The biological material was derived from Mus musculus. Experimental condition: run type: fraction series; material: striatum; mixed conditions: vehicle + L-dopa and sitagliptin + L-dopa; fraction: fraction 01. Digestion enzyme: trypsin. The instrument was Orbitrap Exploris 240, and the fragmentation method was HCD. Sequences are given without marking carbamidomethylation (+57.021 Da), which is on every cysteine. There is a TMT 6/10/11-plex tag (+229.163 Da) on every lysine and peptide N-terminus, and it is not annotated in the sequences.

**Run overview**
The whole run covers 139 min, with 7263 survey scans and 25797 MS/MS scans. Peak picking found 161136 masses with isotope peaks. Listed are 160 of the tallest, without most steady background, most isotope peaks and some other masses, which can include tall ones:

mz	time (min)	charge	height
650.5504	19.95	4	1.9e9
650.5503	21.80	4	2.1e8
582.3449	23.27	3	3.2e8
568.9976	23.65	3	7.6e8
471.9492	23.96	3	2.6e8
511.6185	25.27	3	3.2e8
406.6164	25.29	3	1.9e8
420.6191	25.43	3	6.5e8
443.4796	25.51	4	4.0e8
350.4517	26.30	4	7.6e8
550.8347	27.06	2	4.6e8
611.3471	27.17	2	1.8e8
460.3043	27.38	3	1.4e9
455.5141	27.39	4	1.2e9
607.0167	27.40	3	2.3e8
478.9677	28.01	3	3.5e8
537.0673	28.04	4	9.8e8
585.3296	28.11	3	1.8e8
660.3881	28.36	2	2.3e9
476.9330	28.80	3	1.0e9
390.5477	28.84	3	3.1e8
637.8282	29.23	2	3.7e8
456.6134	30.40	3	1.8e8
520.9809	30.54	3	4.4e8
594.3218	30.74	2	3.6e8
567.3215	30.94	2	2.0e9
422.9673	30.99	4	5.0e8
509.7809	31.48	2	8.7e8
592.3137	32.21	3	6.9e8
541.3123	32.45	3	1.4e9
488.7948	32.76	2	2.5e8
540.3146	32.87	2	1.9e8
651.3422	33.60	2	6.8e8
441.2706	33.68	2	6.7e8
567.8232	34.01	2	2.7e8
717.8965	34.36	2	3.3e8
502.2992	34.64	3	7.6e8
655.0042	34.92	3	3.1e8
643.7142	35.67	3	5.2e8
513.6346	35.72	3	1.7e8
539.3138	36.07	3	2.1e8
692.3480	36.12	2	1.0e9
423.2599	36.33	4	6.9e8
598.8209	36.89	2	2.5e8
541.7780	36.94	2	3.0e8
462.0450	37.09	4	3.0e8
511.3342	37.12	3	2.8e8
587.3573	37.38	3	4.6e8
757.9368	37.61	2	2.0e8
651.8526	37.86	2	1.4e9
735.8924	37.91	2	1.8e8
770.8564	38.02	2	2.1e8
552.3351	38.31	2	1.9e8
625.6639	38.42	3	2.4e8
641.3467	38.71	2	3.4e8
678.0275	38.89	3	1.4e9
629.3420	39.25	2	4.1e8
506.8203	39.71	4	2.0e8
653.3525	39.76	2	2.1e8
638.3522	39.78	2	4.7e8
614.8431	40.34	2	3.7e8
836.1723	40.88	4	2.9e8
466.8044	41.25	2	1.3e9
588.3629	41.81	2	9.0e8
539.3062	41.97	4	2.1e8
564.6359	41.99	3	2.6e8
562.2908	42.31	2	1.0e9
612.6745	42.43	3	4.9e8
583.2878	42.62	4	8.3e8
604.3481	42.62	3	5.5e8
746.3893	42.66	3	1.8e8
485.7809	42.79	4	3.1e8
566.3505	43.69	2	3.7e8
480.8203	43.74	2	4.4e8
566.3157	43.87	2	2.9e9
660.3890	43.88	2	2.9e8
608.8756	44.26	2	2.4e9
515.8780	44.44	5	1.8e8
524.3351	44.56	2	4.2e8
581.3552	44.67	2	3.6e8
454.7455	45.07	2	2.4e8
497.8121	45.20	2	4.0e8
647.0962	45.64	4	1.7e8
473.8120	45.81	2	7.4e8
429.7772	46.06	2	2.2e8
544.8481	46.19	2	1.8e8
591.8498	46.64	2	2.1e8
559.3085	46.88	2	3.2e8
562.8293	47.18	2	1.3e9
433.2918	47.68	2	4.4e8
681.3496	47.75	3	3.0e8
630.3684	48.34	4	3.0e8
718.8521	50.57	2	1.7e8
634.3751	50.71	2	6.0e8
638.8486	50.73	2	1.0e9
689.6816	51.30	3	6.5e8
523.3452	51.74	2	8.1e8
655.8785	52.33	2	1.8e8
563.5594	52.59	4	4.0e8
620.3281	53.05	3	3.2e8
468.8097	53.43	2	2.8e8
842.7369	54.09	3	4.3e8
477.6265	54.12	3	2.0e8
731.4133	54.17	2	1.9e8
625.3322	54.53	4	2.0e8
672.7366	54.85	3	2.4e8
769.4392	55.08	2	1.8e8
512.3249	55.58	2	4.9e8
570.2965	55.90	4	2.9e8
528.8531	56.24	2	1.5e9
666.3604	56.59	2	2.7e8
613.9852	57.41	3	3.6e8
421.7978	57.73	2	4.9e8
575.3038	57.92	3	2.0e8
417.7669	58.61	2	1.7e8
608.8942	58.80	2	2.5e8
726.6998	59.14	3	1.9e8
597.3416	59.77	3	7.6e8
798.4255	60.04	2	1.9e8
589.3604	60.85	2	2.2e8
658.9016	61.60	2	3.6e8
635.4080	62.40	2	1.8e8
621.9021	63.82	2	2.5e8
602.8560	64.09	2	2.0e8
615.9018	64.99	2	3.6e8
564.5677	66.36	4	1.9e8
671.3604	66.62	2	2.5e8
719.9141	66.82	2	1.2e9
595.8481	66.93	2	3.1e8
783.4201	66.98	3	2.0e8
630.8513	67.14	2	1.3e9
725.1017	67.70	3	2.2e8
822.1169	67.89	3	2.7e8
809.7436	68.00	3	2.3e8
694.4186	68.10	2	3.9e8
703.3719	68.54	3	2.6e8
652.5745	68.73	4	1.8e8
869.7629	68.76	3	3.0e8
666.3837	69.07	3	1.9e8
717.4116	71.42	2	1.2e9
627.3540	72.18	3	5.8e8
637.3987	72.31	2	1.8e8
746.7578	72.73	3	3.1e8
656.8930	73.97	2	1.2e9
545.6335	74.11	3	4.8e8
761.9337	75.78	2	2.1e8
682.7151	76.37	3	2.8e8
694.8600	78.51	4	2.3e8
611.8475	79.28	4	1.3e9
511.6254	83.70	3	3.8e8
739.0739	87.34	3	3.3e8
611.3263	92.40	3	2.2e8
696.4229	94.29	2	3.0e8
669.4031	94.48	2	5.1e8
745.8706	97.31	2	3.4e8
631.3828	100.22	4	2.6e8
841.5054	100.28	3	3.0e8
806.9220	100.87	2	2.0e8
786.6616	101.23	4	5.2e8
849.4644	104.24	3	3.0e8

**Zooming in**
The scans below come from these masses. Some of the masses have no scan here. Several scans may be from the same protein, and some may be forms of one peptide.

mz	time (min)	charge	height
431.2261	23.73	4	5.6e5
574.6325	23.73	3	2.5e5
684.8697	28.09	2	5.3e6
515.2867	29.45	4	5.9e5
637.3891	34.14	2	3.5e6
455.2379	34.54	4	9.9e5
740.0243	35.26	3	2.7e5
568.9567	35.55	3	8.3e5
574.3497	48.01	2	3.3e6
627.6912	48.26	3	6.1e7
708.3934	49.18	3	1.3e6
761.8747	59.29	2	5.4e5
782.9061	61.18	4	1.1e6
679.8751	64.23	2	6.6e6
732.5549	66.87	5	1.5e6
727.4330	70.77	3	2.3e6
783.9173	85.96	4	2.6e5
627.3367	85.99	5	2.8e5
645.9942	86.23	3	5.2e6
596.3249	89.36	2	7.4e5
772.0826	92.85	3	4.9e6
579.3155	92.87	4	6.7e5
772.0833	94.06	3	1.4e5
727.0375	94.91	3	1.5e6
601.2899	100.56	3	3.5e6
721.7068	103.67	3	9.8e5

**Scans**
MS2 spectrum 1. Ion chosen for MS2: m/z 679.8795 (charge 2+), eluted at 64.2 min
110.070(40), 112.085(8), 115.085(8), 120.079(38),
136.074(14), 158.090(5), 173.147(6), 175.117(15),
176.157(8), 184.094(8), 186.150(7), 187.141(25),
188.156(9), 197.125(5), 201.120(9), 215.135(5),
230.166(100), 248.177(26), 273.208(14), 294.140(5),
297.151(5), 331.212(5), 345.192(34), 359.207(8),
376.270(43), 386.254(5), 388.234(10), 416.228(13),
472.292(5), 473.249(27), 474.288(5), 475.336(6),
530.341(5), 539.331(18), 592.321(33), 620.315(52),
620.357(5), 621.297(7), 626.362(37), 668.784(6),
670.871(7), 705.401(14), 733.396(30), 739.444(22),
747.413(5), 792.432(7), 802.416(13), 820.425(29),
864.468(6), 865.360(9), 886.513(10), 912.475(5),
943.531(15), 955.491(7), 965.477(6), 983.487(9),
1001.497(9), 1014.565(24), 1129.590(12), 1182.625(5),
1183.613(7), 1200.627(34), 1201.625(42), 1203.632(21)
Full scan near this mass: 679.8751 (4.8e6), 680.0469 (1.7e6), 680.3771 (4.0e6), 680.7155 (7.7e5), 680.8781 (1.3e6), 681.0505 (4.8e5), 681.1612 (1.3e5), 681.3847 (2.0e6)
Labelled peaks: 120.079 is Imm-F; 136.074 is Imm-Y; 201.120 is int LS; 230.166 is whole tag; 345.192 is b1; 376.270 is y1; 388.234 is a2; 416.228 is b2; 473.249 is b3; 539.331 is y2; 592.321 is a4; 620.315 is b4; 626.362 is y3; 670.871 is precursor-H2O^2+; 705.401 is a5; 733.396 is b5; 739.444 is y4; 792.432 is a6; 802.416 is b6-H2O; 820.425 is b6; 886.513 is y5; 943.531 is y6; 955.491 is a7; 965.477 is b7-H2O; 983.487 is b7; 1014.565 is y7
Likeliest peptide: DAGFLSYK (confident)

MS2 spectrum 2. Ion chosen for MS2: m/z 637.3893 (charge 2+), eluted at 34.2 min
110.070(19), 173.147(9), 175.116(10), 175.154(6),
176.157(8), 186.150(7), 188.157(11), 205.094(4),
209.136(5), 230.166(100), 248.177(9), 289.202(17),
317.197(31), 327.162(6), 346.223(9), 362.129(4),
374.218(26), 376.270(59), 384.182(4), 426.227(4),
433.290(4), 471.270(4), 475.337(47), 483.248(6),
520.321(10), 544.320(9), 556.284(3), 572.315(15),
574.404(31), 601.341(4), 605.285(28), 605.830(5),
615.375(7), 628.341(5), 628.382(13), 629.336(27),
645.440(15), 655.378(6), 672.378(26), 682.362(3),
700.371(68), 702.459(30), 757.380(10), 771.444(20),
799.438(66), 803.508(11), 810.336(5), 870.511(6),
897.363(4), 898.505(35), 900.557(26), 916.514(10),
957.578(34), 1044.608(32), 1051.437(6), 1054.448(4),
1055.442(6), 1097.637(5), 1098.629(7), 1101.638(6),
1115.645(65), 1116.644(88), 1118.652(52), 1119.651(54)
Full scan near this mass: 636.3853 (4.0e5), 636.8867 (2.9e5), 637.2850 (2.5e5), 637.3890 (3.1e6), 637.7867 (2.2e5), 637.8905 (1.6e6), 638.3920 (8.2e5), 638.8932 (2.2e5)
Labelled peaks: 230.166 is whole tag; 289.202 is a1; 317.197 is b1; 327.162 is int PTGA; 346.223 is a2; 374.218 is b2; 376.270 is y1; 426.227 is int PTGAV; 471.270 is b3; 475.337 is y2; 544.320 is a4; 572.315 is b4; 574.404 is y3; 601.341 is a5; 628.382 is precursor-H2O^2+; 629.336 is b5; 645.440 is y4; 672.378 is a6; 682.362 is b6-H2O; 700.371 is b6; 702.459 is y5; 771.444 is a7; 799.438 is b7; 803.508 is y6; 870.511 is a8; 898.505 is b8; 900.557 is y7; 957.578 is y8
Likeliest peptide: SGPTGAVVK (confident)

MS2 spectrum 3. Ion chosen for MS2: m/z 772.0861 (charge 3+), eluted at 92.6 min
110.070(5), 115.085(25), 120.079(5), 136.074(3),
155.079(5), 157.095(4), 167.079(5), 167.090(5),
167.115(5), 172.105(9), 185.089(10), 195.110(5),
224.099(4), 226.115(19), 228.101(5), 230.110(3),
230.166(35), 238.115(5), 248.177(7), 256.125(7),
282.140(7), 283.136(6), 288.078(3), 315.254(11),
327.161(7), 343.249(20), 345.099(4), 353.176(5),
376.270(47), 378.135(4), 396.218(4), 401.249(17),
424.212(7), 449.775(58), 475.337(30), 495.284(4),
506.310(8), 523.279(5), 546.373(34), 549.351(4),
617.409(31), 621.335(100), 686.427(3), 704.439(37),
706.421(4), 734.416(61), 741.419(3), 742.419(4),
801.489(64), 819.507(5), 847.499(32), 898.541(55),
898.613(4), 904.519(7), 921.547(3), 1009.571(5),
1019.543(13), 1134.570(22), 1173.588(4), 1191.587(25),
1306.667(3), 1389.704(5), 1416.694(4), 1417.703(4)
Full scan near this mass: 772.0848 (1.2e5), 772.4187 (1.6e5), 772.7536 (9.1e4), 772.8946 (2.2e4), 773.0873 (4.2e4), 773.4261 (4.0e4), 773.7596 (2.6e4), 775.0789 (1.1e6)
Labelled peaks: 136.074 is Imm-Y; 155.079 is int GP; 157.095 is int PS-CO; 167.079 is int PS-H2O; 167.115 is int PP-CO; 185.089 is int PS; 195.110 is int PP; 226.115 is int PQ; 230.110 is int SAA; 230.166 is whole tag; 238.115 is int PSA-H2O; 256.125 is int PSA; 282.140 is int PPS; 283.136 is int GPQ; 288.078 is int GDD; 315.254 is a1; 327.161 is int PSAA; 343.249 is b1; 345.099 is int GDDG; 353.176 is int PPSA; 376.270 is y1; 401.249 is y6^2+; 424.212 is int PPSAA; 449.775 is y7^2+; 475.337 is y2; 506.310 is b2; 523.279 is int PPSAAV; 546.373 is y3; 617.409 is y4; 621.335 is b3; 686.427 is y5-H2O; 704.439 is y5; 706.421 is a4; 734.416 is b4; 801.489 is y6; 819.507 is a5; 847.499 is b5; 898.541 is y7; 904.519 is b6; 1009.571 is y8-NH3; 1019.543 is b7; 1134.570 is b8; 1173.588 is b9-H2O; 1191.587 is b9; 1416.694 is b11; 1417.703 is b11 isotope
Likeliest peptide: IYDILGDDGPQPPSAAVK (confident)

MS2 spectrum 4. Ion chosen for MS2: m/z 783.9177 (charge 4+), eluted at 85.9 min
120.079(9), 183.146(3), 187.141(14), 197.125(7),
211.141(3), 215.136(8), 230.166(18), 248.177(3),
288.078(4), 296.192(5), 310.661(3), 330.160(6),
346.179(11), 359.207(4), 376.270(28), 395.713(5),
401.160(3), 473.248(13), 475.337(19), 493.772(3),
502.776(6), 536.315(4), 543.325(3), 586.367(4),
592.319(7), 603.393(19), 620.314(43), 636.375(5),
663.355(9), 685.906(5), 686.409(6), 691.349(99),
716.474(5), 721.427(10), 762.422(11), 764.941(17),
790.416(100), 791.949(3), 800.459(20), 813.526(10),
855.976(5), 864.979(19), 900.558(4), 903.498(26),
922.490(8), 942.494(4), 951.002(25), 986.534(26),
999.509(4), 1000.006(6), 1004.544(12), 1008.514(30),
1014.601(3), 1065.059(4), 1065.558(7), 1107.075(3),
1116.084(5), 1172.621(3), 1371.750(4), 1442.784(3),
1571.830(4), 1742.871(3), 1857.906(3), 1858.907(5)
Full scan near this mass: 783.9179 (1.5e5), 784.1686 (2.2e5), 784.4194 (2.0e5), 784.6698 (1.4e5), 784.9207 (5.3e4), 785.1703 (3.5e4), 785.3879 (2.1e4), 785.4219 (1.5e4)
Labelled peaks: 120.079 is Imm-F; 183.146 is int PL-CO; 187.141 is int LT-CO; 197.125 is int LT-H2O; 211.141 is int PL; 215.136 is int LT; 230.166 is whole tag; 288.078 is int DGD; 330.160 is int TID; 359.207 is b1; 376.270 is y1; 401.160 is int IDGD; 473.248 is b2; 475.337 is y2; 586.367 is y3-NH3; 592.319 is a3; 603.393 is y3; 620.314 is b3; 636.375 is y9^2+; 663.355 is a4; 685.906 is y10^2+; 686.409 is y10^2+ isotope; 691.349 is b4; 716.474 is y4; 721.427 is y11^2+; 762.422 is a5; 764.941 is y12^2+; 790.416 is b5; 791.949 is y13-NH3^2+; 800.459 is y13^2+; 813.526 is y5; 855.976 is y14-H2O^2+; 864.979 is y14^2+; 900.558 is y6; 903.498 is b6; 922.490 is y15^2+; 942.494 is y16-NH3^2+; 951.002 is y16^2+; 986.534 is b7-H2O; 999.509 is y17-H2O^2+; 1000.006 is y17-NH3^2+; 1004.544 is b7; 1008.514 is y17^2+; 1014.601 is y7; 1065.059 is y18^2+; 1065.558 is y18^2+ isotope; 1107.075 is y19-NH3^2+
Likeliest peptide: ENFAVLTIDGDEASAVRTNSPLQVK (confident)

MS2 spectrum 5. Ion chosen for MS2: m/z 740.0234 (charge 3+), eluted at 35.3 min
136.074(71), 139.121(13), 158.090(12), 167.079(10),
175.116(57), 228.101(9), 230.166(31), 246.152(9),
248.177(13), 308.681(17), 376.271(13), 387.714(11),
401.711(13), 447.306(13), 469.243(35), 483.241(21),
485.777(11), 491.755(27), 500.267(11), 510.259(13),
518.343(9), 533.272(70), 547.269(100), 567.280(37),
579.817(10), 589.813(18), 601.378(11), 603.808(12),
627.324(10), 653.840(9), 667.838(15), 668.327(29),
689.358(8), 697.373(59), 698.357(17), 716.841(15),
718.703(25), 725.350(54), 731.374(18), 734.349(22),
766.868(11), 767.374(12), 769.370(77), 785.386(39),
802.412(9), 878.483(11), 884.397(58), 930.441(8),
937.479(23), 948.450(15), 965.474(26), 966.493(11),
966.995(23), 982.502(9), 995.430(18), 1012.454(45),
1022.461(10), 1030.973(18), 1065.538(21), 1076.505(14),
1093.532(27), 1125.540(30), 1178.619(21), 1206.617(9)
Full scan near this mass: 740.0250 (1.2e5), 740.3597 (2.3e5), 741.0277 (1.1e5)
Labelled peaks: 136.074 is Imm-Y; 158.090 is y1-NH3; 175.116 is y1; 230.166 is whole tag; 246.152 is y2; 401.711 is b5^2+; 483.241 is b6^2+; 510.259 is y4; 547.269 is b7^2+; 567.280 is y5; 603.808 is b8^2+; 627.324 is b3-NH3; 667.838 is b9^2+; 668.327 is y6; 697.373 is b4-H2O; 698.357 is b4-NH3; 716.841 is b10-NH3^2+; 725.350 is b10^2+; 734.349 is precursor-NH3^3+; 766.868 is b11-H2O^2+; 767.374 is b11-H2O^2+ isotope; 769.370 is y7; 785.386 is b5-NH3; 802.412 is b5; 884.397 is y8; 930.441 is y16^2+; 937.479 is a6; 948.450 is b6-NH3; 965.474 is b6; 995.430 is y9-NH3; 1012.454 is y9; 1065.538 is a7; 1076.505 is b7-NH3; 1093.532 is b7; 1125.540 is y10; 1178.619 is a8; 1206.617 is b8
Likeliest peptide: EREASYQLQDTTGYTAR (confident)

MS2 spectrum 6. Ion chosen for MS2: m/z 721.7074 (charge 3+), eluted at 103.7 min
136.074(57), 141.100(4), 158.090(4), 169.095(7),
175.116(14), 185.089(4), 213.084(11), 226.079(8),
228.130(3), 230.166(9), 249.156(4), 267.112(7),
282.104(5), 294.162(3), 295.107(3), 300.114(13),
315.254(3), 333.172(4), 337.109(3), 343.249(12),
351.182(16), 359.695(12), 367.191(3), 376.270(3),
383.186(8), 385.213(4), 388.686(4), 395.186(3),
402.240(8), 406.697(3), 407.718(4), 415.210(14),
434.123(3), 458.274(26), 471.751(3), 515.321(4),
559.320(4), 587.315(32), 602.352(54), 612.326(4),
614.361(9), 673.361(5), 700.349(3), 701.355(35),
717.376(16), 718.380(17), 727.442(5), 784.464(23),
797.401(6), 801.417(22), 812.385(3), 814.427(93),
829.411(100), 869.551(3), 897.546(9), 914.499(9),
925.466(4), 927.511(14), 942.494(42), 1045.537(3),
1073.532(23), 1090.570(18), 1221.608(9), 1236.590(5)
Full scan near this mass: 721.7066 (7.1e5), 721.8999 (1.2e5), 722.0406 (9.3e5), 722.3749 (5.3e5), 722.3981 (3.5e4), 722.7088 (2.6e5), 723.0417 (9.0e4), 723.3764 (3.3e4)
Labelled peaks: 136.074 is Imm-Y; 158.090 is y1-NH3; 175.116 is y1; 185.089 is int PD-CO; 213.084 is int PD; 228.130 is int IGG; 230.166 is whole tag; 267.112 is int MY-CO; 282.104 is int PDS-H2O; 295.107 is int MY; 300.114 is int PDS; 315.254 is a1; 343.249 is b1; 385.213 is y4-NH3; 402.240 is y4; 407.718 is y8^2+; 458.274 is b2; 515.321 is y5; 559.320 is a3; 587.315 is b3; 602.352 is y6; 673.361 is a4; 700.349 is y7-NH3; 701.355 is b4; 717.376 is y7; 797.401 is y8-NH3; 801.417 is a5; 812.385 is b5-NH3; 814.427 is y8; 829.411 is b5; 914.499 is a6; 925.466 is b6-NH3; 927.511 is y9; 942.494 is b6; 1045.537 is a7; 1073.532 is b7; 1090.570 is y10; 1221.608 is y11; 1236.590 is b8
Likeliest peptide: IDENQLMYLPDSIGGLR (confident)

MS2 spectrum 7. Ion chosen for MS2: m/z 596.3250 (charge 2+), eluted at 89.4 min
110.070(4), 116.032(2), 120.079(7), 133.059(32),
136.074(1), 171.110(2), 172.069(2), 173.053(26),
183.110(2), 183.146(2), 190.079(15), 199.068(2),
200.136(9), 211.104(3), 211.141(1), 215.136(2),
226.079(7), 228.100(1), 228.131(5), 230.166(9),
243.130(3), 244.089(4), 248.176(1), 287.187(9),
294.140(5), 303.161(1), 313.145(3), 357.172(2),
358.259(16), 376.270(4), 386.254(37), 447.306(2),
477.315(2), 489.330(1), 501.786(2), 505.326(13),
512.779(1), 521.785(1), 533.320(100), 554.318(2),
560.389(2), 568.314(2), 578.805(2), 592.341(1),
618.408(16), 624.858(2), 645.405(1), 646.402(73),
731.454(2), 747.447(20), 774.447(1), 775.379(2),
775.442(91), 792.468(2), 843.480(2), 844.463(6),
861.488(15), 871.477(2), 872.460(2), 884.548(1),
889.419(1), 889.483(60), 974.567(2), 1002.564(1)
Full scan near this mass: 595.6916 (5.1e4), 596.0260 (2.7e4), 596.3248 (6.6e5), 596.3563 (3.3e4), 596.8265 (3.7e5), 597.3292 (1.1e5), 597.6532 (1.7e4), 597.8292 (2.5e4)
Labelled peaks: 116.032 is y1-NH3; 120.079 is Imm-F; 133.059 is y1; 171.110 is int LG; 172.069 is y2-H2O; 173.053 is y2-NH3; 190.079 is y2; 200.136 is int NL-CO; 215.136 is int LE-CO; 226.079 is int EN-H2O; 228.131 is int NL; 230.166 is whole tag; 243.130 is int LE; 244.089 is int EN; 287.187 is b1; 303.161 is y3; 357.172 is int LEN; 358.259 is a2; 386.254 is b2; 505.326 is a3; 533.320 is b3; 618.408 is a4; 646.402 is b4; 747.447 is a5; 775.442 is b5; 861.488 is a6; 871.477 is b6-H2O; 872.460 is b6-NH3; 889.483 is b6; 974.567 is a7; 1002.564 is b7
Likeliest peptide: GVFLENLGN (confident)

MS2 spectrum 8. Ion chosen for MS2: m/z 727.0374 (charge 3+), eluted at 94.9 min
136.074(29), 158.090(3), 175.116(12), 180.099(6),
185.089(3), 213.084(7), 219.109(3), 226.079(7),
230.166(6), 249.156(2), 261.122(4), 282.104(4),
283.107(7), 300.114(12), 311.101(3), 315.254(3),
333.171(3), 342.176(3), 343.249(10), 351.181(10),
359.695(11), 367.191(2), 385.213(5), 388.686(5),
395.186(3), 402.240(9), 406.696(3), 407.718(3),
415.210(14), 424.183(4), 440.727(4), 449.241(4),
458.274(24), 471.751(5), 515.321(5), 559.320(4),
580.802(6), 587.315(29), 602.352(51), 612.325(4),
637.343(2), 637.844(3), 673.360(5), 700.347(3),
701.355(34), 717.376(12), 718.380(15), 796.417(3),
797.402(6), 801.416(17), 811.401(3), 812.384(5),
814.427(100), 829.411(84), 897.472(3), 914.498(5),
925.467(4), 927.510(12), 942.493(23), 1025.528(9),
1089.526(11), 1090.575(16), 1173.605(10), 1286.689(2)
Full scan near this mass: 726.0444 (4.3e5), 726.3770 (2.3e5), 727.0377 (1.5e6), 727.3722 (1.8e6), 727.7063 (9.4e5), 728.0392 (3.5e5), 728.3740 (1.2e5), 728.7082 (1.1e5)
Against scan 6, the neutral mass is about 15.99 Da heavier. Shared peaks include scan 6's y4, y5, y6, y7, y8, y8^2+, y9 and y10. Shifted by that mass: scan 6's b7 to 1089.526.
Labelled peaks: 136.074 is Imm-Y; 158.090 is y1-NH3; 175.116 is y1; 185.089 is int PD-CO; 213.084 is int PD; 230.166 is whole tag; 261.122 is int LM[+15.9949]; 282.104 is int PDS-H2O; 283.107 is int M[+15.9949]Y-CO; 300.114 is int PDS; 311.101 is int M[+15.9949]Y; 315.254 is a1; 343.249 is b1; 385.213 is y4-NH3; 402.240 is y4; 407.718 is y8^2+; 424.183 is int LM[+15.9949]Y; 458.274 is b2; 515.321 is y5; 559.320 is a3; 587.315 is b3; 602.352 is y6; 673.360 is a4; 700.347 is y7-NH3; 701.355 is b4; 717.376 is y7; 796.417 is y8-H2O; 797.402 is y8-NH3; 801.416 is a5; 811.401 is b5-H2O; 812.384 is b5-NH3; 814.427 is y8; 829.411 is b5; 914.498 is a6; 925.467 is b6-NH3; 927.510 is y9; 942.493 is b6; 1025.528 is b7-CH4SO; 1089.526 is b7; 1090.575 is y10; 1173.605 is y11-CH4SO; 1286.689 is y12-CH4SO
Likeliest peptide: IDENQLM[+15.9949]YLPDSIGGLR (confident)

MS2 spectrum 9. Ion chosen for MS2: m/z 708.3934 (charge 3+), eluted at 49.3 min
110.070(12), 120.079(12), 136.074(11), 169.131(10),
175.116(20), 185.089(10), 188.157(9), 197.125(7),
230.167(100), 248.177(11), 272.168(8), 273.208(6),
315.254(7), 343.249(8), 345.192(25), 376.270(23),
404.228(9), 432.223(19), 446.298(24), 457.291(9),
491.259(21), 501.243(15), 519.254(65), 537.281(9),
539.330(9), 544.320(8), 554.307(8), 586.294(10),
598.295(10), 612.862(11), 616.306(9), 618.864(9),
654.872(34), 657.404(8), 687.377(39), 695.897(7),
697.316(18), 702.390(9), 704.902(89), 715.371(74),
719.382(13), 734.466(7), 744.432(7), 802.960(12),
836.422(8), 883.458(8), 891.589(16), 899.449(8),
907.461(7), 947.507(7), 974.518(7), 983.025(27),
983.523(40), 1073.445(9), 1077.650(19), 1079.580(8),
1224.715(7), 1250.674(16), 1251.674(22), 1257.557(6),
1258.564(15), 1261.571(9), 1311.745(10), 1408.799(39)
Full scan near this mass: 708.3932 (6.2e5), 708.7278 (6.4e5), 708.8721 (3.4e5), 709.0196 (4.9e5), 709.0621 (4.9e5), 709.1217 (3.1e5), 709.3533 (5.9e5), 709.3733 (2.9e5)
Labelled peaks: 120.079 is Imm-F; 169.131 is int PV-CO; 185.089 is int SP; 197.125 is int PV; 230.167 is whole tag; 345.192 is b1; 376.270 is y1; 404.228 is a2; 432.223 is b2; 446.298 is y4^2+; 491.259 is a3; 501.243 is b3-H2O; 519.254 is b3; 539.330 is y6^2+; 598.295 is b4-H2O; 612.862 is y7^2+; 616.306 is b4; 687.377 is a5; 695.897 is y9-H2O^2+; 702.390 is precursor-H2O^3+; 704.902 is y9^2+; 715.371 is b5; 802.960 is y11^2+; 891.589 is y4; 899.449 is b7; 1077.650 is y6; 1224.715 is y7; 1311.745 is y8; 1408.799 is y9
Likeliest peptide: DSSPVPSFGEGTKK (confident)

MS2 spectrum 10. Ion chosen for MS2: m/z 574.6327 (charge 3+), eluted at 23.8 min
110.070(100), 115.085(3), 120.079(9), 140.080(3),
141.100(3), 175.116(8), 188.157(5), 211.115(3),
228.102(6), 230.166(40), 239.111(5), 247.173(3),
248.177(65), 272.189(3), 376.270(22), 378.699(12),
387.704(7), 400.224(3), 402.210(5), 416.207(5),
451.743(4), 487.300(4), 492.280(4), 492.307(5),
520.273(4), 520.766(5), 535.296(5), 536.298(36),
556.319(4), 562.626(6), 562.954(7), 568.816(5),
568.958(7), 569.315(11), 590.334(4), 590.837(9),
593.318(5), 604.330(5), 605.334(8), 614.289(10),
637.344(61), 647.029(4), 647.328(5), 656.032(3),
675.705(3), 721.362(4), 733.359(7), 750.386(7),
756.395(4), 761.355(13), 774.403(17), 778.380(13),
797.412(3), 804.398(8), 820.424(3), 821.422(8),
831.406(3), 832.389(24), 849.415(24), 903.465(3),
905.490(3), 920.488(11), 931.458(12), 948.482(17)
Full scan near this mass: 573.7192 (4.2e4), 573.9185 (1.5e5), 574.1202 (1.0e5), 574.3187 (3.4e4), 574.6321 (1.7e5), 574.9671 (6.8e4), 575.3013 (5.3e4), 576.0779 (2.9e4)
Labelled peaks: 110.070 is Imm-H; 120.079 is Imm-F; 211.115 is int HT-CO; 230.166 is whole tag; 239.111 is int HT; 376.270 is y1; 378.699 is y4-H2O^2+; 387.704 is y4^2+; 536.298 is y2; 568.958 is precursor-NH3^3+; 614.289 is b4-NH3; 637.344 is y3; 750.386 is a5; 756.395 is y4-H2O; 761.355 is b5-NH3; 774.403 is y4; 778.380 is b5; 821.422 is a6; 831.406 is b6-H2O; 832.389 is b6-NH3; 849.415 is b6; 920.488 is a7; 931.458 is b7-NH3; 948.482 is b7
Likeliest peptide: QGESFAVHTCK (confident)

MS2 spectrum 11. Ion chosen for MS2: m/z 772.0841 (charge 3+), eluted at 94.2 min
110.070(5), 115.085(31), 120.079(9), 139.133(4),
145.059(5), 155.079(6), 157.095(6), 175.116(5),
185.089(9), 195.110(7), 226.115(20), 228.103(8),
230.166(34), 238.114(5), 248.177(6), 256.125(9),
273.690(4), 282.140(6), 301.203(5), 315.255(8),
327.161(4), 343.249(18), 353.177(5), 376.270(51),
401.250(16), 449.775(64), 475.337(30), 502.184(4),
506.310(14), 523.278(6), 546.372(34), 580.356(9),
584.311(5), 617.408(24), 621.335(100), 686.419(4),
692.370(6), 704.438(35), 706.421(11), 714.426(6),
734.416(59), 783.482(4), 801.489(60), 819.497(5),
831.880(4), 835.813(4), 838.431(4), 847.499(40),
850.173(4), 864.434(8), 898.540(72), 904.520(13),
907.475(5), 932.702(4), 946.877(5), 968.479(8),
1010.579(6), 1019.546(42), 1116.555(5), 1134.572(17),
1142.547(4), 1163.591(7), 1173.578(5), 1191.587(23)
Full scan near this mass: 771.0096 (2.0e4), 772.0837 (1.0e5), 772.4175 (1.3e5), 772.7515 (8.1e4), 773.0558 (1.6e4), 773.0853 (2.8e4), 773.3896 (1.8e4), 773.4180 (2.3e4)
The same precursor as scan 3, but 2 min later. The peaks in common include scan 3's y2, y3, y4, y5, y6, y6^2+, y7 and y7^2+.
Labelled peaks: 155.079 is int GP; 157.095 is int PS-CO; 185.089 is int PS; 195.110 is int PP; 226.115 is int PQ; 230.166 is whole tag; 238.114 is int PSA-H2O; 256.125 is int PSA; 273.690 is y3^2+; 282.140 is int PPS; 315.255 is a1; 327.161 is int PSAA; 343.249 is b1; 353.177 is int PPSA; 376.270 is y1; 401.250 is y6^2+; 449.775 is y7^2+; 475.337 is y2; 506.310 is b2; 523.278 is int PPSAAV; 546.372 is y3; 617.408 is y4; 621.335 is b3; 704.438 is y5; 706.421 is a4; 734.416 is b4; 783.482 is y6-H2O; 801.489 is y6; 847.499 is b5; 898.540 is y7; 904.520 is b6; 1019.546 is b7; 1116.555 is b8-H2O; 1134.572 is b8; 1163.591 is a9; 1173.578 is b9-H2O; 1191.587 is b9
Likeliest peptide: IYDILGDDGPQPPSAAVK (confident)

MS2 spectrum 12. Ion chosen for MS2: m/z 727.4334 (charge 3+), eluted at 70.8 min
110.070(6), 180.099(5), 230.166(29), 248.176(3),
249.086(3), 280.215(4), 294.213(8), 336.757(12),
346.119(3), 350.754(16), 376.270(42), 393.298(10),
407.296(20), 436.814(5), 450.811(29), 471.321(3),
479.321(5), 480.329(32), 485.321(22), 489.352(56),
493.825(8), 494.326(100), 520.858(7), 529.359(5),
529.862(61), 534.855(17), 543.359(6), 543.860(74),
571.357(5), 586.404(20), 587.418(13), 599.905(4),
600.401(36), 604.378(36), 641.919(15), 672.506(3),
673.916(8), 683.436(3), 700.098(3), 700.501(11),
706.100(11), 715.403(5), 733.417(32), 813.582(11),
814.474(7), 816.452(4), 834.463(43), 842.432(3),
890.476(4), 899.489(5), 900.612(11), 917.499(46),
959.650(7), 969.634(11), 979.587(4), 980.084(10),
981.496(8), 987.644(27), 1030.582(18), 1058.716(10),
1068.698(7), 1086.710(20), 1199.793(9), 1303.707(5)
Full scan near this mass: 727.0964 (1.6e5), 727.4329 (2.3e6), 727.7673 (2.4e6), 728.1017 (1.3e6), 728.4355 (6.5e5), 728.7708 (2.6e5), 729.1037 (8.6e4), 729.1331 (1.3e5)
Labelled peaks: 230.166 is whole tag; 249.086 is int M[+15.9949]T; 294.213 is b1^2+; 346.119 is int TED; 350.754 is b2^2+; 376.270 is y1; 407.296 is b3^2+; 450.811 is b4^2+; 485.321 is b5-H2O^2+; 489.352 is y2; 494.326 is b5^2+; 534.855 is b6-H2O^2+; 543.860 is b6^2+; 587.418 is b1; 600.401 is b7^2+; 604.378 is y3; 672.506 is a2; 673.916 is b8^2+; 700.501 is b2; 706.100 is precursor-CH4SO^3+; 715.403 is y4-H2O; 733.417 is y4; 813.582 is b3; 816.452 is y5-H2O; 834.463 is y5; 900.612 is b4; 917.499 is y6-CH4SO; 959.650 is a5; 969.634 is b5-H2O; 981.496 is y6; 987.644 is b5; 1030.582 is y7-CH4SO; 1058.716 is a6; 1068.698 is b6-H2O; 1086.710 is b6; 1199.793 is b7; 1303.707 is y10-CH4SO
Likeliest peptide: KIISSVIM[+15.9949]TEDIK (confident)

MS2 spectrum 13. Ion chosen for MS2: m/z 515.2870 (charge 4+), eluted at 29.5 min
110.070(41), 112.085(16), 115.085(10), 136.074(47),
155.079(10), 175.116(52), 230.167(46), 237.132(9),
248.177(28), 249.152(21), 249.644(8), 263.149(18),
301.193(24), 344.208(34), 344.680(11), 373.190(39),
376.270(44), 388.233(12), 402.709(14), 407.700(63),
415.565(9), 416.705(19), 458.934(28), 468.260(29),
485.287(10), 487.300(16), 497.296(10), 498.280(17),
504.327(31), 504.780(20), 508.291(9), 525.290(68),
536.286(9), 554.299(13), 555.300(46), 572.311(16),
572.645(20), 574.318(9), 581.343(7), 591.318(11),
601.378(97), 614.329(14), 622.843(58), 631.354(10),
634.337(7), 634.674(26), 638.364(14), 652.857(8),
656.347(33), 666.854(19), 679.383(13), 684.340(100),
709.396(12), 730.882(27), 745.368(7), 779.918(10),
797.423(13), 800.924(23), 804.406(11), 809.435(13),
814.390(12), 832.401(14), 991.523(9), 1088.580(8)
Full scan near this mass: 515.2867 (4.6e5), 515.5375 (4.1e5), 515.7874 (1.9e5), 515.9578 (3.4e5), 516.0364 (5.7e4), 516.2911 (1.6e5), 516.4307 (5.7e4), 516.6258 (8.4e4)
Labelled peaks: 112.085 is Imm-R-NH3; 175.116 is y1; 230.167 is whole tag; 344.208 is b2; 458.934 is y13^3+; 468.260 is y4-NH3; 485.287 is y4; 498.280 is b4; 504.780 is y10^2+; 536.286 is int PRGPQ; 554.299 is b10^2+; 555.300 is b5; 572.311 is y17^3+; 572.645 is y17^3+ isotope; 574.318 is y11-NH3^2+; 581.343 is y5-NH3; 591.318 is y18^3+; 622.843 is y12-NH3^2+; 631.354 is y12^2+; 638.364 is y6-NH3; 656.347 is a6; 666.854 is b12^2+; 679.383 is y13-NH3^2+; 684.340 is b6; 709.396 is y7-NH3; 730.882 is b14^2+; 797.423 is b7; 800.924 is y16-NH3^2+; 809.435 is y16^2+; 991.523 is y10-NH3
Likeliest peptide: GGPGGELPRGPQAGLGPRR (confident)

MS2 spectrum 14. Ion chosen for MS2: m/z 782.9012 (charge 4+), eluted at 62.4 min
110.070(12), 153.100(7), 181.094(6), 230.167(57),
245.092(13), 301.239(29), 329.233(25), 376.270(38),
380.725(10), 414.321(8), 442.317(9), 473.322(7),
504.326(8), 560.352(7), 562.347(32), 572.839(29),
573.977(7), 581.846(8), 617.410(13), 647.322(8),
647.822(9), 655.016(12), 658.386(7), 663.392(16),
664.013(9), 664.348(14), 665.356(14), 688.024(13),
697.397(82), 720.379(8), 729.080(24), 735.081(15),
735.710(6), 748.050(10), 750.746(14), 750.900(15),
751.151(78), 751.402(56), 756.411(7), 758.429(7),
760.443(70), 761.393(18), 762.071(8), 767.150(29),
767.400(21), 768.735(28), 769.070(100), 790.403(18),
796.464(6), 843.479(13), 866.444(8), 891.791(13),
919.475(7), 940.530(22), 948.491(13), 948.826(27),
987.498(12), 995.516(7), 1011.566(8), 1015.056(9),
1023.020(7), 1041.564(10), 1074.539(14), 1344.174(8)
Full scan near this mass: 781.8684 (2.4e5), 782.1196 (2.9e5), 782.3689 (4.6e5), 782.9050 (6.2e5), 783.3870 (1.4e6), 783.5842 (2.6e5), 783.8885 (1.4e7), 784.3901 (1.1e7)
Labelled peaks: 230.167 is whole tag; 301.239 is a1; 329.233 is b1; 376.270 is y1; 380.725 is y4^2+; 414.321 is a2; 442.317 is b2; 562.347 is y2; 663.392 is y3; 697.397 is b5-CH4SO; 760.443 is y4; 761.393 is b5; 796.464 is b6-CH4SO; 843.479 is y5-CH4SO; 940.530 is y6-CH4SO; 987.498 is y6-NH3; 1011.566 is y7-CH4SO
Likeliest peptide: VLM[+15.9949]GDVPDRGGRPSELEAPM[+15.9949]PTWK (fairly confident)

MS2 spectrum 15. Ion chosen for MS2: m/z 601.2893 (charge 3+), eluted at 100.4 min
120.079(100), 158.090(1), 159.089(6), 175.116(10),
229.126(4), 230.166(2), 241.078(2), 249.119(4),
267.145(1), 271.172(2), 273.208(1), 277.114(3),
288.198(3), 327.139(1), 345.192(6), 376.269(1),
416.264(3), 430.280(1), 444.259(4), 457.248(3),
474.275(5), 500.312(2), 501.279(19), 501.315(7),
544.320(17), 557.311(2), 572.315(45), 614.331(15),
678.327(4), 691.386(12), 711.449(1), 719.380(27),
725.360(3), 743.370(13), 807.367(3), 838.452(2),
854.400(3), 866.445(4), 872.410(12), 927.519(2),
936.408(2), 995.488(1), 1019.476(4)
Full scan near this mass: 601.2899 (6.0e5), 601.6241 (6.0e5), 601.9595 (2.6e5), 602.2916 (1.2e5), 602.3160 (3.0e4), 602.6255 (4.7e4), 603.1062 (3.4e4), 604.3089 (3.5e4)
Labelled peaks: 120.079 is Imm-F; 158.090 is y1-NH3; 159.089 is Imm-W; 175.116 is y1; 229.126 is y3-NH3^2+; 230.166 is whole tag; 249.119 is int FE-CO; 271.172 is y2-NH3; 277.114 is int FE; 288.198 is y2; 345.192 is b1; 416.264 is a2; 444.259 is b2; 457.248 is y3-NH3; 474.275 is y3; 501.279 is b3; 544.320 is a4; 557.311 is y4-CH4SO; 572.315 is b4; 614.331 is y5-CH4SO; 678.327 is y5; 691.386 is a5; 719.380 is b5; 743.370 is y6-CH4SO; 807.367 is y6; 838.452 is a6; 866.445 is b6; 872.410 is y7-CH4SO; 936.408 is y7; 995.488 is b7; 1019.476 is y8-CH4SO
Likeliest peptide: DVGAFFEEGM[+15.9949]WLR (confident)

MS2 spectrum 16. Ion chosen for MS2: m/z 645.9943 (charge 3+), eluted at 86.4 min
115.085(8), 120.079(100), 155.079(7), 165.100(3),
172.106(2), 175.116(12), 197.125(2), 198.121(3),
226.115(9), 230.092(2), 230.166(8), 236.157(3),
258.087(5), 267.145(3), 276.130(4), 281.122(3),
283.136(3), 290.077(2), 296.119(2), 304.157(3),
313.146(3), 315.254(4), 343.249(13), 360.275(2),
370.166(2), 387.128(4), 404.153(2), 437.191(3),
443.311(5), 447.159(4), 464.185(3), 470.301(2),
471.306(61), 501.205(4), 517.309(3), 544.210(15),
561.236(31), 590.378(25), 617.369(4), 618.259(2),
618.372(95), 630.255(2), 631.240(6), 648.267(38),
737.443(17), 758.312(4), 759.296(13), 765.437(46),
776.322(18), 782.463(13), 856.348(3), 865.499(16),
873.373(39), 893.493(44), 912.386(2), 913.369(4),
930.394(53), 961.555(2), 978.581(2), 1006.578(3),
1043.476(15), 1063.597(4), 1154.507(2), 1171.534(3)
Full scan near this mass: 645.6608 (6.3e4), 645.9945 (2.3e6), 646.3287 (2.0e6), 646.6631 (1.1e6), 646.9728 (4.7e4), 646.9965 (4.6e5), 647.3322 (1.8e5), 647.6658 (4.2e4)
Labelled peaks: 120.079 is Imm-F; 155.079 is int GP; 175.116 is y1; 198.121 is int PQ-CO; 226.115 is int PQ; 230.092 is int PC-CO; 230.166 is whole tag; 258.087 is int PC; 276.130 is int QF; 281.122 is y4^2+; 283.136 is int GPQ; 290.077 is int CE; 304.157 is y2; 313.146 is int PQS; 315.254 is a1; 343.249 is b1; 370.166 is int GPQS; 387.128 is int PCE; 437.191 is y7^2+; 443.311 is a2; 447.159 is y3-NH3; 464.185 is y3; 471.306 is b2; 544.210 is y4-NH3; 561.236 is y4; 590.378 is a3; 618.372 is b3; 630.255 is y5-H2O; 631.240 is y5-NH3; 648.267 is y5; 737.443 is a4; 758.312 is y6-H2O; 759.296 is y6-NH3; 765.437 is b4; 776.322 is y6; 856.348 is y7-NH3; 865.499 is a5; 873.373 is y7; 893.493 is b5; 912.386 is y8-H2O; 913.369 is y8-NH3; 930.394 is y8; 978.581 is a6; 1006.578 is b6; 1043.476 is y9; 1063.597 is b7; 1154.507 is y10-NH3; 1171.534 is y10
Likeliest peptide: LQFFQIGPQSPCER (confident)

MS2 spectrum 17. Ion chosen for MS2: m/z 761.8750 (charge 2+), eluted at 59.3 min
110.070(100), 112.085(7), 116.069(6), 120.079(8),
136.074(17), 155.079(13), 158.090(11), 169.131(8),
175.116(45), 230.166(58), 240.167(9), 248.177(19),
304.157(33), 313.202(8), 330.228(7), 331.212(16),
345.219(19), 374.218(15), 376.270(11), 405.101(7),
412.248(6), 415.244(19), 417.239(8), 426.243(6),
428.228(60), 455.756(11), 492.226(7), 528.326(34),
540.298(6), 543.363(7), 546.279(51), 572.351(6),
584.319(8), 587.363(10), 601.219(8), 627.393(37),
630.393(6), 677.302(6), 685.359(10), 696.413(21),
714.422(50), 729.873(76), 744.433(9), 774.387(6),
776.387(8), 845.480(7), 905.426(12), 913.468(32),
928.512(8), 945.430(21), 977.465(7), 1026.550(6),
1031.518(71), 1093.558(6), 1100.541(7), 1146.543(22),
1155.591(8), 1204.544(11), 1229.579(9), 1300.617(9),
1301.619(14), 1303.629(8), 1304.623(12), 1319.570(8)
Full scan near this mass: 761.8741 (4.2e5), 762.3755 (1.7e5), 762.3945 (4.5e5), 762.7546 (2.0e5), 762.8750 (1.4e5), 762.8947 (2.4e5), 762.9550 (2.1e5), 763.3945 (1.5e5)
Labelled peaks: 112.085 is Imm-R-NH3; 158.090 is y1-NH3; 175.116 is y1; 230.166 is whole tag; 304.157 is y2; 428.228 is b2-CH4SO; 492.226 is b2; 546.279 is y4; 584.319 is b4-CH4SO; 685.359 is b5-CH4SO; 729.873 is precursor-CH4SO^2+; 774.387 is y6; 913.468 is b7-CH4SO; 977.465 is b7; 1026.550 is b8-CH4SO; 1031.518 is y9; 1146.543 is y10; 1155.591 is b9-CH4SO
Likeliest peptide: M[+15.9949]N[+0.9840]GVTLDLEER (confident)

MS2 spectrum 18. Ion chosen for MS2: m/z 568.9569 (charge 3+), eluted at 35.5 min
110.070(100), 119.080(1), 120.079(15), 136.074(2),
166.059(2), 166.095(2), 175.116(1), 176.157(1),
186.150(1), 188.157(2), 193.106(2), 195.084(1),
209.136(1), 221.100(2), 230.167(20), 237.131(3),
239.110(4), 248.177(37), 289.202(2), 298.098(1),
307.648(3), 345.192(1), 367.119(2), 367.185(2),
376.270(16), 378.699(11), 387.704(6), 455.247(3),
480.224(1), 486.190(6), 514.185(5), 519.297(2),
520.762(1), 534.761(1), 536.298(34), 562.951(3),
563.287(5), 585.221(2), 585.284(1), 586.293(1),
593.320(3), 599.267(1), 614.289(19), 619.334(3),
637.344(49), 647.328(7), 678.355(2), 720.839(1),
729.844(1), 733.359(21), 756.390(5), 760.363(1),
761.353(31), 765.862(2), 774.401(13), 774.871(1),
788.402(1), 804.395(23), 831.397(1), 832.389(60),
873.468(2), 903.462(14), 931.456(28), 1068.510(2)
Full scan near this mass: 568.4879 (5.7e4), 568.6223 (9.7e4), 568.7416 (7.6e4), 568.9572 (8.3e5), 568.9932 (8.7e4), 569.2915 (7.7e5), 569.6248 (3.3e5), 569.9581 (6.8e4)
Against scan 10, this peptide measures about 17.03 Da lighter. The peaks in common include that scan's y1, y2, y3, y4 and y4^2+. Moved by the same mass: scan 10's b5 to 761.353, b6 to 832.389, b7 to 931.456.
Labelled peaks: 110.070 is Imm-H; 120.079 is Imm-F; 209.136 is int VH-CO; 221.100 is int HT-H2O; 230.167 is whole tag; 237.131 is int VH; 239.110 is int HT; 376.270 is y1; 378.699 is y4-H2O^2+; 387.704 is y4^2+; 534.761 is b8^2+; 536.298 is y2; 562.951 is precursor-H2O^3+; 563.287 is precursor-H2O^3+ isotope; 585.284 is b9^2+; 586.293 is a4; 614.289 is b4; 619.334 is y3-H2O; 637.344 is y3; 733.359 is a5; 756.390 is y4-H2O; 761.353 is b5; 774.401 is y4; 804.395 is a6; 832.389 is b6; 873.468 is y5; 903.462 is a7; 931.456 is b7; 1068.510 is b8
Likeliest peptide: Q[-17.0265]GESFAVHTCK (leaning)

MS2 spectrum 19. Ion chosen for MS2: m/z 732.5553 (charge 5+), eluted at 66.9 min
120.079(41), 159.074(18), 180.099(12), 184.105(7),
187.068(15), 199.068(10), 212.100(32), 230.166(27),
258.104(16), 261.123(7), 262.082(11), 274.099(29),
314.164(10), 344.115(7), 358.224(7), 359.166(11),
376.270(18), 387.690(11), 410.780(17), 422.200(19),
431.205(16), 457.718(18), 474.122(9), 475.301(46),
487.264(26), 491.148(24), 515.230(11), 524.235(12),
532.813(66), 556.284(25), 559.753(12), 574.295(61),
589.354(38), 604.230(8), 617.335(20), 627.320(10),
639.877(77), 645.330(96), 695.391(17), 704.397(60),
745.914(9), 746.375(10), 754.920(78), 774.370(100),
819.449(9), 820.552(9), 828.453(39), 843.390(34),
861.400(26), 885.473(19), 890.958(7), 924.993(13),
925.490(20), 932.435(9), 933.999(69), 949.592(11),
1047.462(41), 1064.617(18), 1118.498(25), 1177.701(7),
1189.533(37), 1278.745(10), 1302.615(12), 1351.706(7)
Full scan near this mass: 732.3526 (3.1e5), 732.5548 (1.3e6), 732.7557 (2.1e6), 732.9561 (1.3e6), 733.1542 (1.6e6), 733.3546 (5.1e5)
Labelled peaks: 120.079 is Imm-F; 159.074 is int SA; 184.105 is int PN-CO; 187.068 is int AD; 212.100 is int PN; 230.166 is whole tag; 258.104 is int ADA; 261.123 is int IM[+15.9949]; 262.082 is int M[+15.9949]N; 274.099 is int SAD; 344.115 is int NND; 358.224 is b2; 359.166 is int PNF; 376.270 is y1; 410.780 is y3^2+; 475.301 is y4^2+; 487.264 is b3; 491.148 is int M[+15.9949]NND; 532.813 is y5^2+; 556.284 is b4-H2O; 574.295 is b4; 589.354 is y6^2+; 617.335 is a5; 627.320 is b5-H2O; 639.877 is y7^2+; 645.330 is b5; 695.391 is y8-H2O^2+; 704.397 is y8^2+; 745.914 is y9-H2O^2+; 746.375 is a6; 754.920 is y9^2+; 774.370 is b6; 819.449 is y10-H2O^2+; 820.552 is y3; 828.453 is y10^2+; 843.390 is b7-H2O; 861.400 is b7; 885.473 is y11^2+; 924.993 is y12-H2O^2+; 925.490 is y12-NH3^2+; 932.435 is b8; 933.999 is y12^2+; 949.592 is y4; 1047.462 is b9; 1064.617 is y5; 1118.498 is b10; 1177.701 is y6; 1189.533 is b11; 1278.745 is y7; 1302.615 is b12
Likeliest peptide: GAESAESADAAIM[+15.9949]NNDPNFTETIDESKK (confident)

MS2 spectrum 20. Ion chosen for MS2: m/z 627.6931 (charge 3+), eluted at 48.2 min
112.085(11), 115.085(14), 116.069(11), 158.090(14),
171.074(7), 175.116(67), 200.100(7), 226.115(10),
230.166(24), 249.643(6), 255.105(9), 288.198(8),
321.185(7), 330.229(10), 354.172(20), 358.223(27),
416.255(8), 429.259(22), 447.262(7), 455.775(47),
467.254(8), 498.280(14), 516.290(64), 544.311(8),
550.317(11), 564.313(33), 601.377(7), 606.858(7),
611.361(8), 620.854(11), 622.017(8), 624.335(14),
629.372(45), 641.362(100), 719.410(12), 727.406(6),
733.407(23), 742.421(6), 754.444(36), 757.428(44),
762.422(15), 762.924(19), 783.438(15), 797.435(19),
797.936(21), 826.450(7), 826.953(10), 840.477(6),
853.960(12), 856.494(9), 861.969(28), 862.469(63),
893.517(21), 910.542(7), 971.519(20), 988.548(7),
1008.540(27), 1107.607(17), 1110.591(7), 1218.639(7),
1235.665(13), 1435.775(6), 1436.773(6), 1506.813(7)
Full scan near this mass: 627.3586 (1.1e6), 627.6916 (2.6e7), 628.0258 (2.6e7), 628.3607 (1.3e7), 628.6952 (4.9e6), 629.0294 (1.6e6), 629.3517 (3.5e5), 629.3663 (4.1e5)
Labelled peaks: 112.085 is Imm-R-NH3; 158.090 is y1-NH3; 175.116 is y1; 226.115 is int PQ; 230.166 is whole tag; 288.198 is y2; 321.185 is y5^2+; 330.229 is a1; 354.172 is int PQQ; 358.223 is b1; 416.255 is y3; 429.259 is b2; 447.262 is y7-NH3^2+; 455.775 is y7^2+; 467.254 is int LPQQ; 498.280 is b3-H2O; 516.290 is b3; 544.311 is y4; 564.313 is b8^2+; 601.377 is a4; 611.361 is b4-H2O; 620.854 is b9^2+; 622.017 is precursor-NH3^3+; 624.335 is y5-NH3; 629.372 is b4; 641.362 is y5; 733.407 is b11^2+; 754.444 is y6; 757.428 is b5; 762.422 is y13^2+; 762.924 is y13^2+ isotope; 797.435 is b12^2+; 797.936 is b12^2+ isotope; 856.494 is b6; 893.517 is y7-NH3; 910.542 is y7; 971.519 is b7; 1008.540 is y8-NH3; 1107.607 is y9-NH3; 1110.591 is b8-NH3; 1235.665 is y10-NH3; 1435.775 is y12-NH3; 1436.773 is y12-NH3 isotope; 1506.813 is y13-NH3
Likeliest peptide: QASLQVDRLPQQIR (confident)

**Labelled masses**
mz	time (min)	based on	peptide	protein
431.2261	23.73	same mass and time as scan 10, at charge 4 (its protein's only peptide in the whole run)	QGESFAVHTCK	Wdr20 (rests on one peptide)
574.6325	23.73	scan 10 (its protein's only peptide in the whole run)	QGESFAVHTCK	Wdr20 (rests on one peptide)
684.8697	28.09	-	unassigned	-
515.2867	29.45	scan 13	GGPGGELPRGPQAGLGPRR	a variant or close relative of Eif4g1
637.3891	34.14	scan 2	SGPTGAVVK	Erbin
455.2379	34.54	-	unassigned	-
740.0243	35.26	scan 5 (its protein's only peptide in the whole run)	EREASYQLQDTTGYTAR	Iqsec2 (rests on one peptide)
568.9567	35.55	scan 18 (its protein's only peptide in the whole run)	Q[-17.0265]GESFAVHTCK (uncertain)	Wdr20, if the peptide is right (rests on one peptide)
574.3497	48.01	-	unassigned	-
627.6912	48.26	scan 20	QASLQVDRLPQQIR	Cntnap2
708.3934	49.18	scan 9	DSSPVPSFGEGTKK	Fam98c
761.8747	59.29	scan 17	M[+15.9949]N[+0.9840]GVTLDLEER	Cntnap2
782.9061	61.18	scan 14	VLM[+15.9949]GDVPDRGGRPSELEAPM[+15.9949]PTWK	Fam98c
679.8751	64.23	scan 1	DAGFLSYK	Cntnap2
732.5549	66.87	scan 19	GAESAESADAAIM[+15.9949]NNDPNFTETIDESKK	Cntnap2
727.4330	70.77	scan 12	KIISSVIM[+15.9949]TEDIK	Eif4g1
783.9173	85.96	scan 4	ENFAVLTIDGDEASAVRTNSPLQVK	Cntnap2
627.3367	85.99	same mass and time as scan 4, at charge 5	ENFAVLTIDGDEASAVRTNSPLQVK	Cntnap2
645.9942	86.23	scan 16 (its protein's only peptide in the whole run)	LQFFQIGPQSPCER	Ank3 (rests on one peptide)
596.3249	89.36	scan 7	GVFLENLGN	Cntnap2
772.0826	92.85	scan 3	IYDILGDDGPQPPSAAVK	Erbin
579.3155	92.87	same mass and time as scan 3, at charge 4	IYDILGDDGPQPPSAAVK	Erbin
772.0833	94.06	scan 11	IYDILGDDGPQPPSAAVK	Erbin
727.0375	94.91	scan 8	IDENQLM[+15.9949]YLPDSIGGLR	Erbin
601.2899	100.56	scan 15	DVGAFFEEGM[+15.9949]WLR	Cntnap2
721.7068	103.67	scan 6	IDENQLMYLPDSIGGLR	Erbin

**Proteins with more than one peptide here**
- Scans 1, 4, 7, 15, 17, 19 and 20: 7 peptides of Contactin-associated protein-like 2 (Cntnap2, Q9CPW0). These scans cover residues 467-491, 755-762, 834-842, 893-906, 942-952, 1004-1016 and 1301-1328 of its 1332 residues.
- Scans 2, 3, 6, 8 and 11: 3 peptides of Erbin (Erbin, Q80TH2). These scans cover residues 283-299, 858-866 and 880-897 of its 1402 residues.
- Scans 9 and 14: 2 peptides of Family with sequence similarity 98, member C (Fam98c, E9PYD1). These scans cover residues 127-140 and 298-321 of its 344 residues.
- Scans 12 and 13: 2 peptides of Eukaryotic translation initiation factor 4 gamma 1 (Eif4g1, Q6NZJ6) or of its close relatives.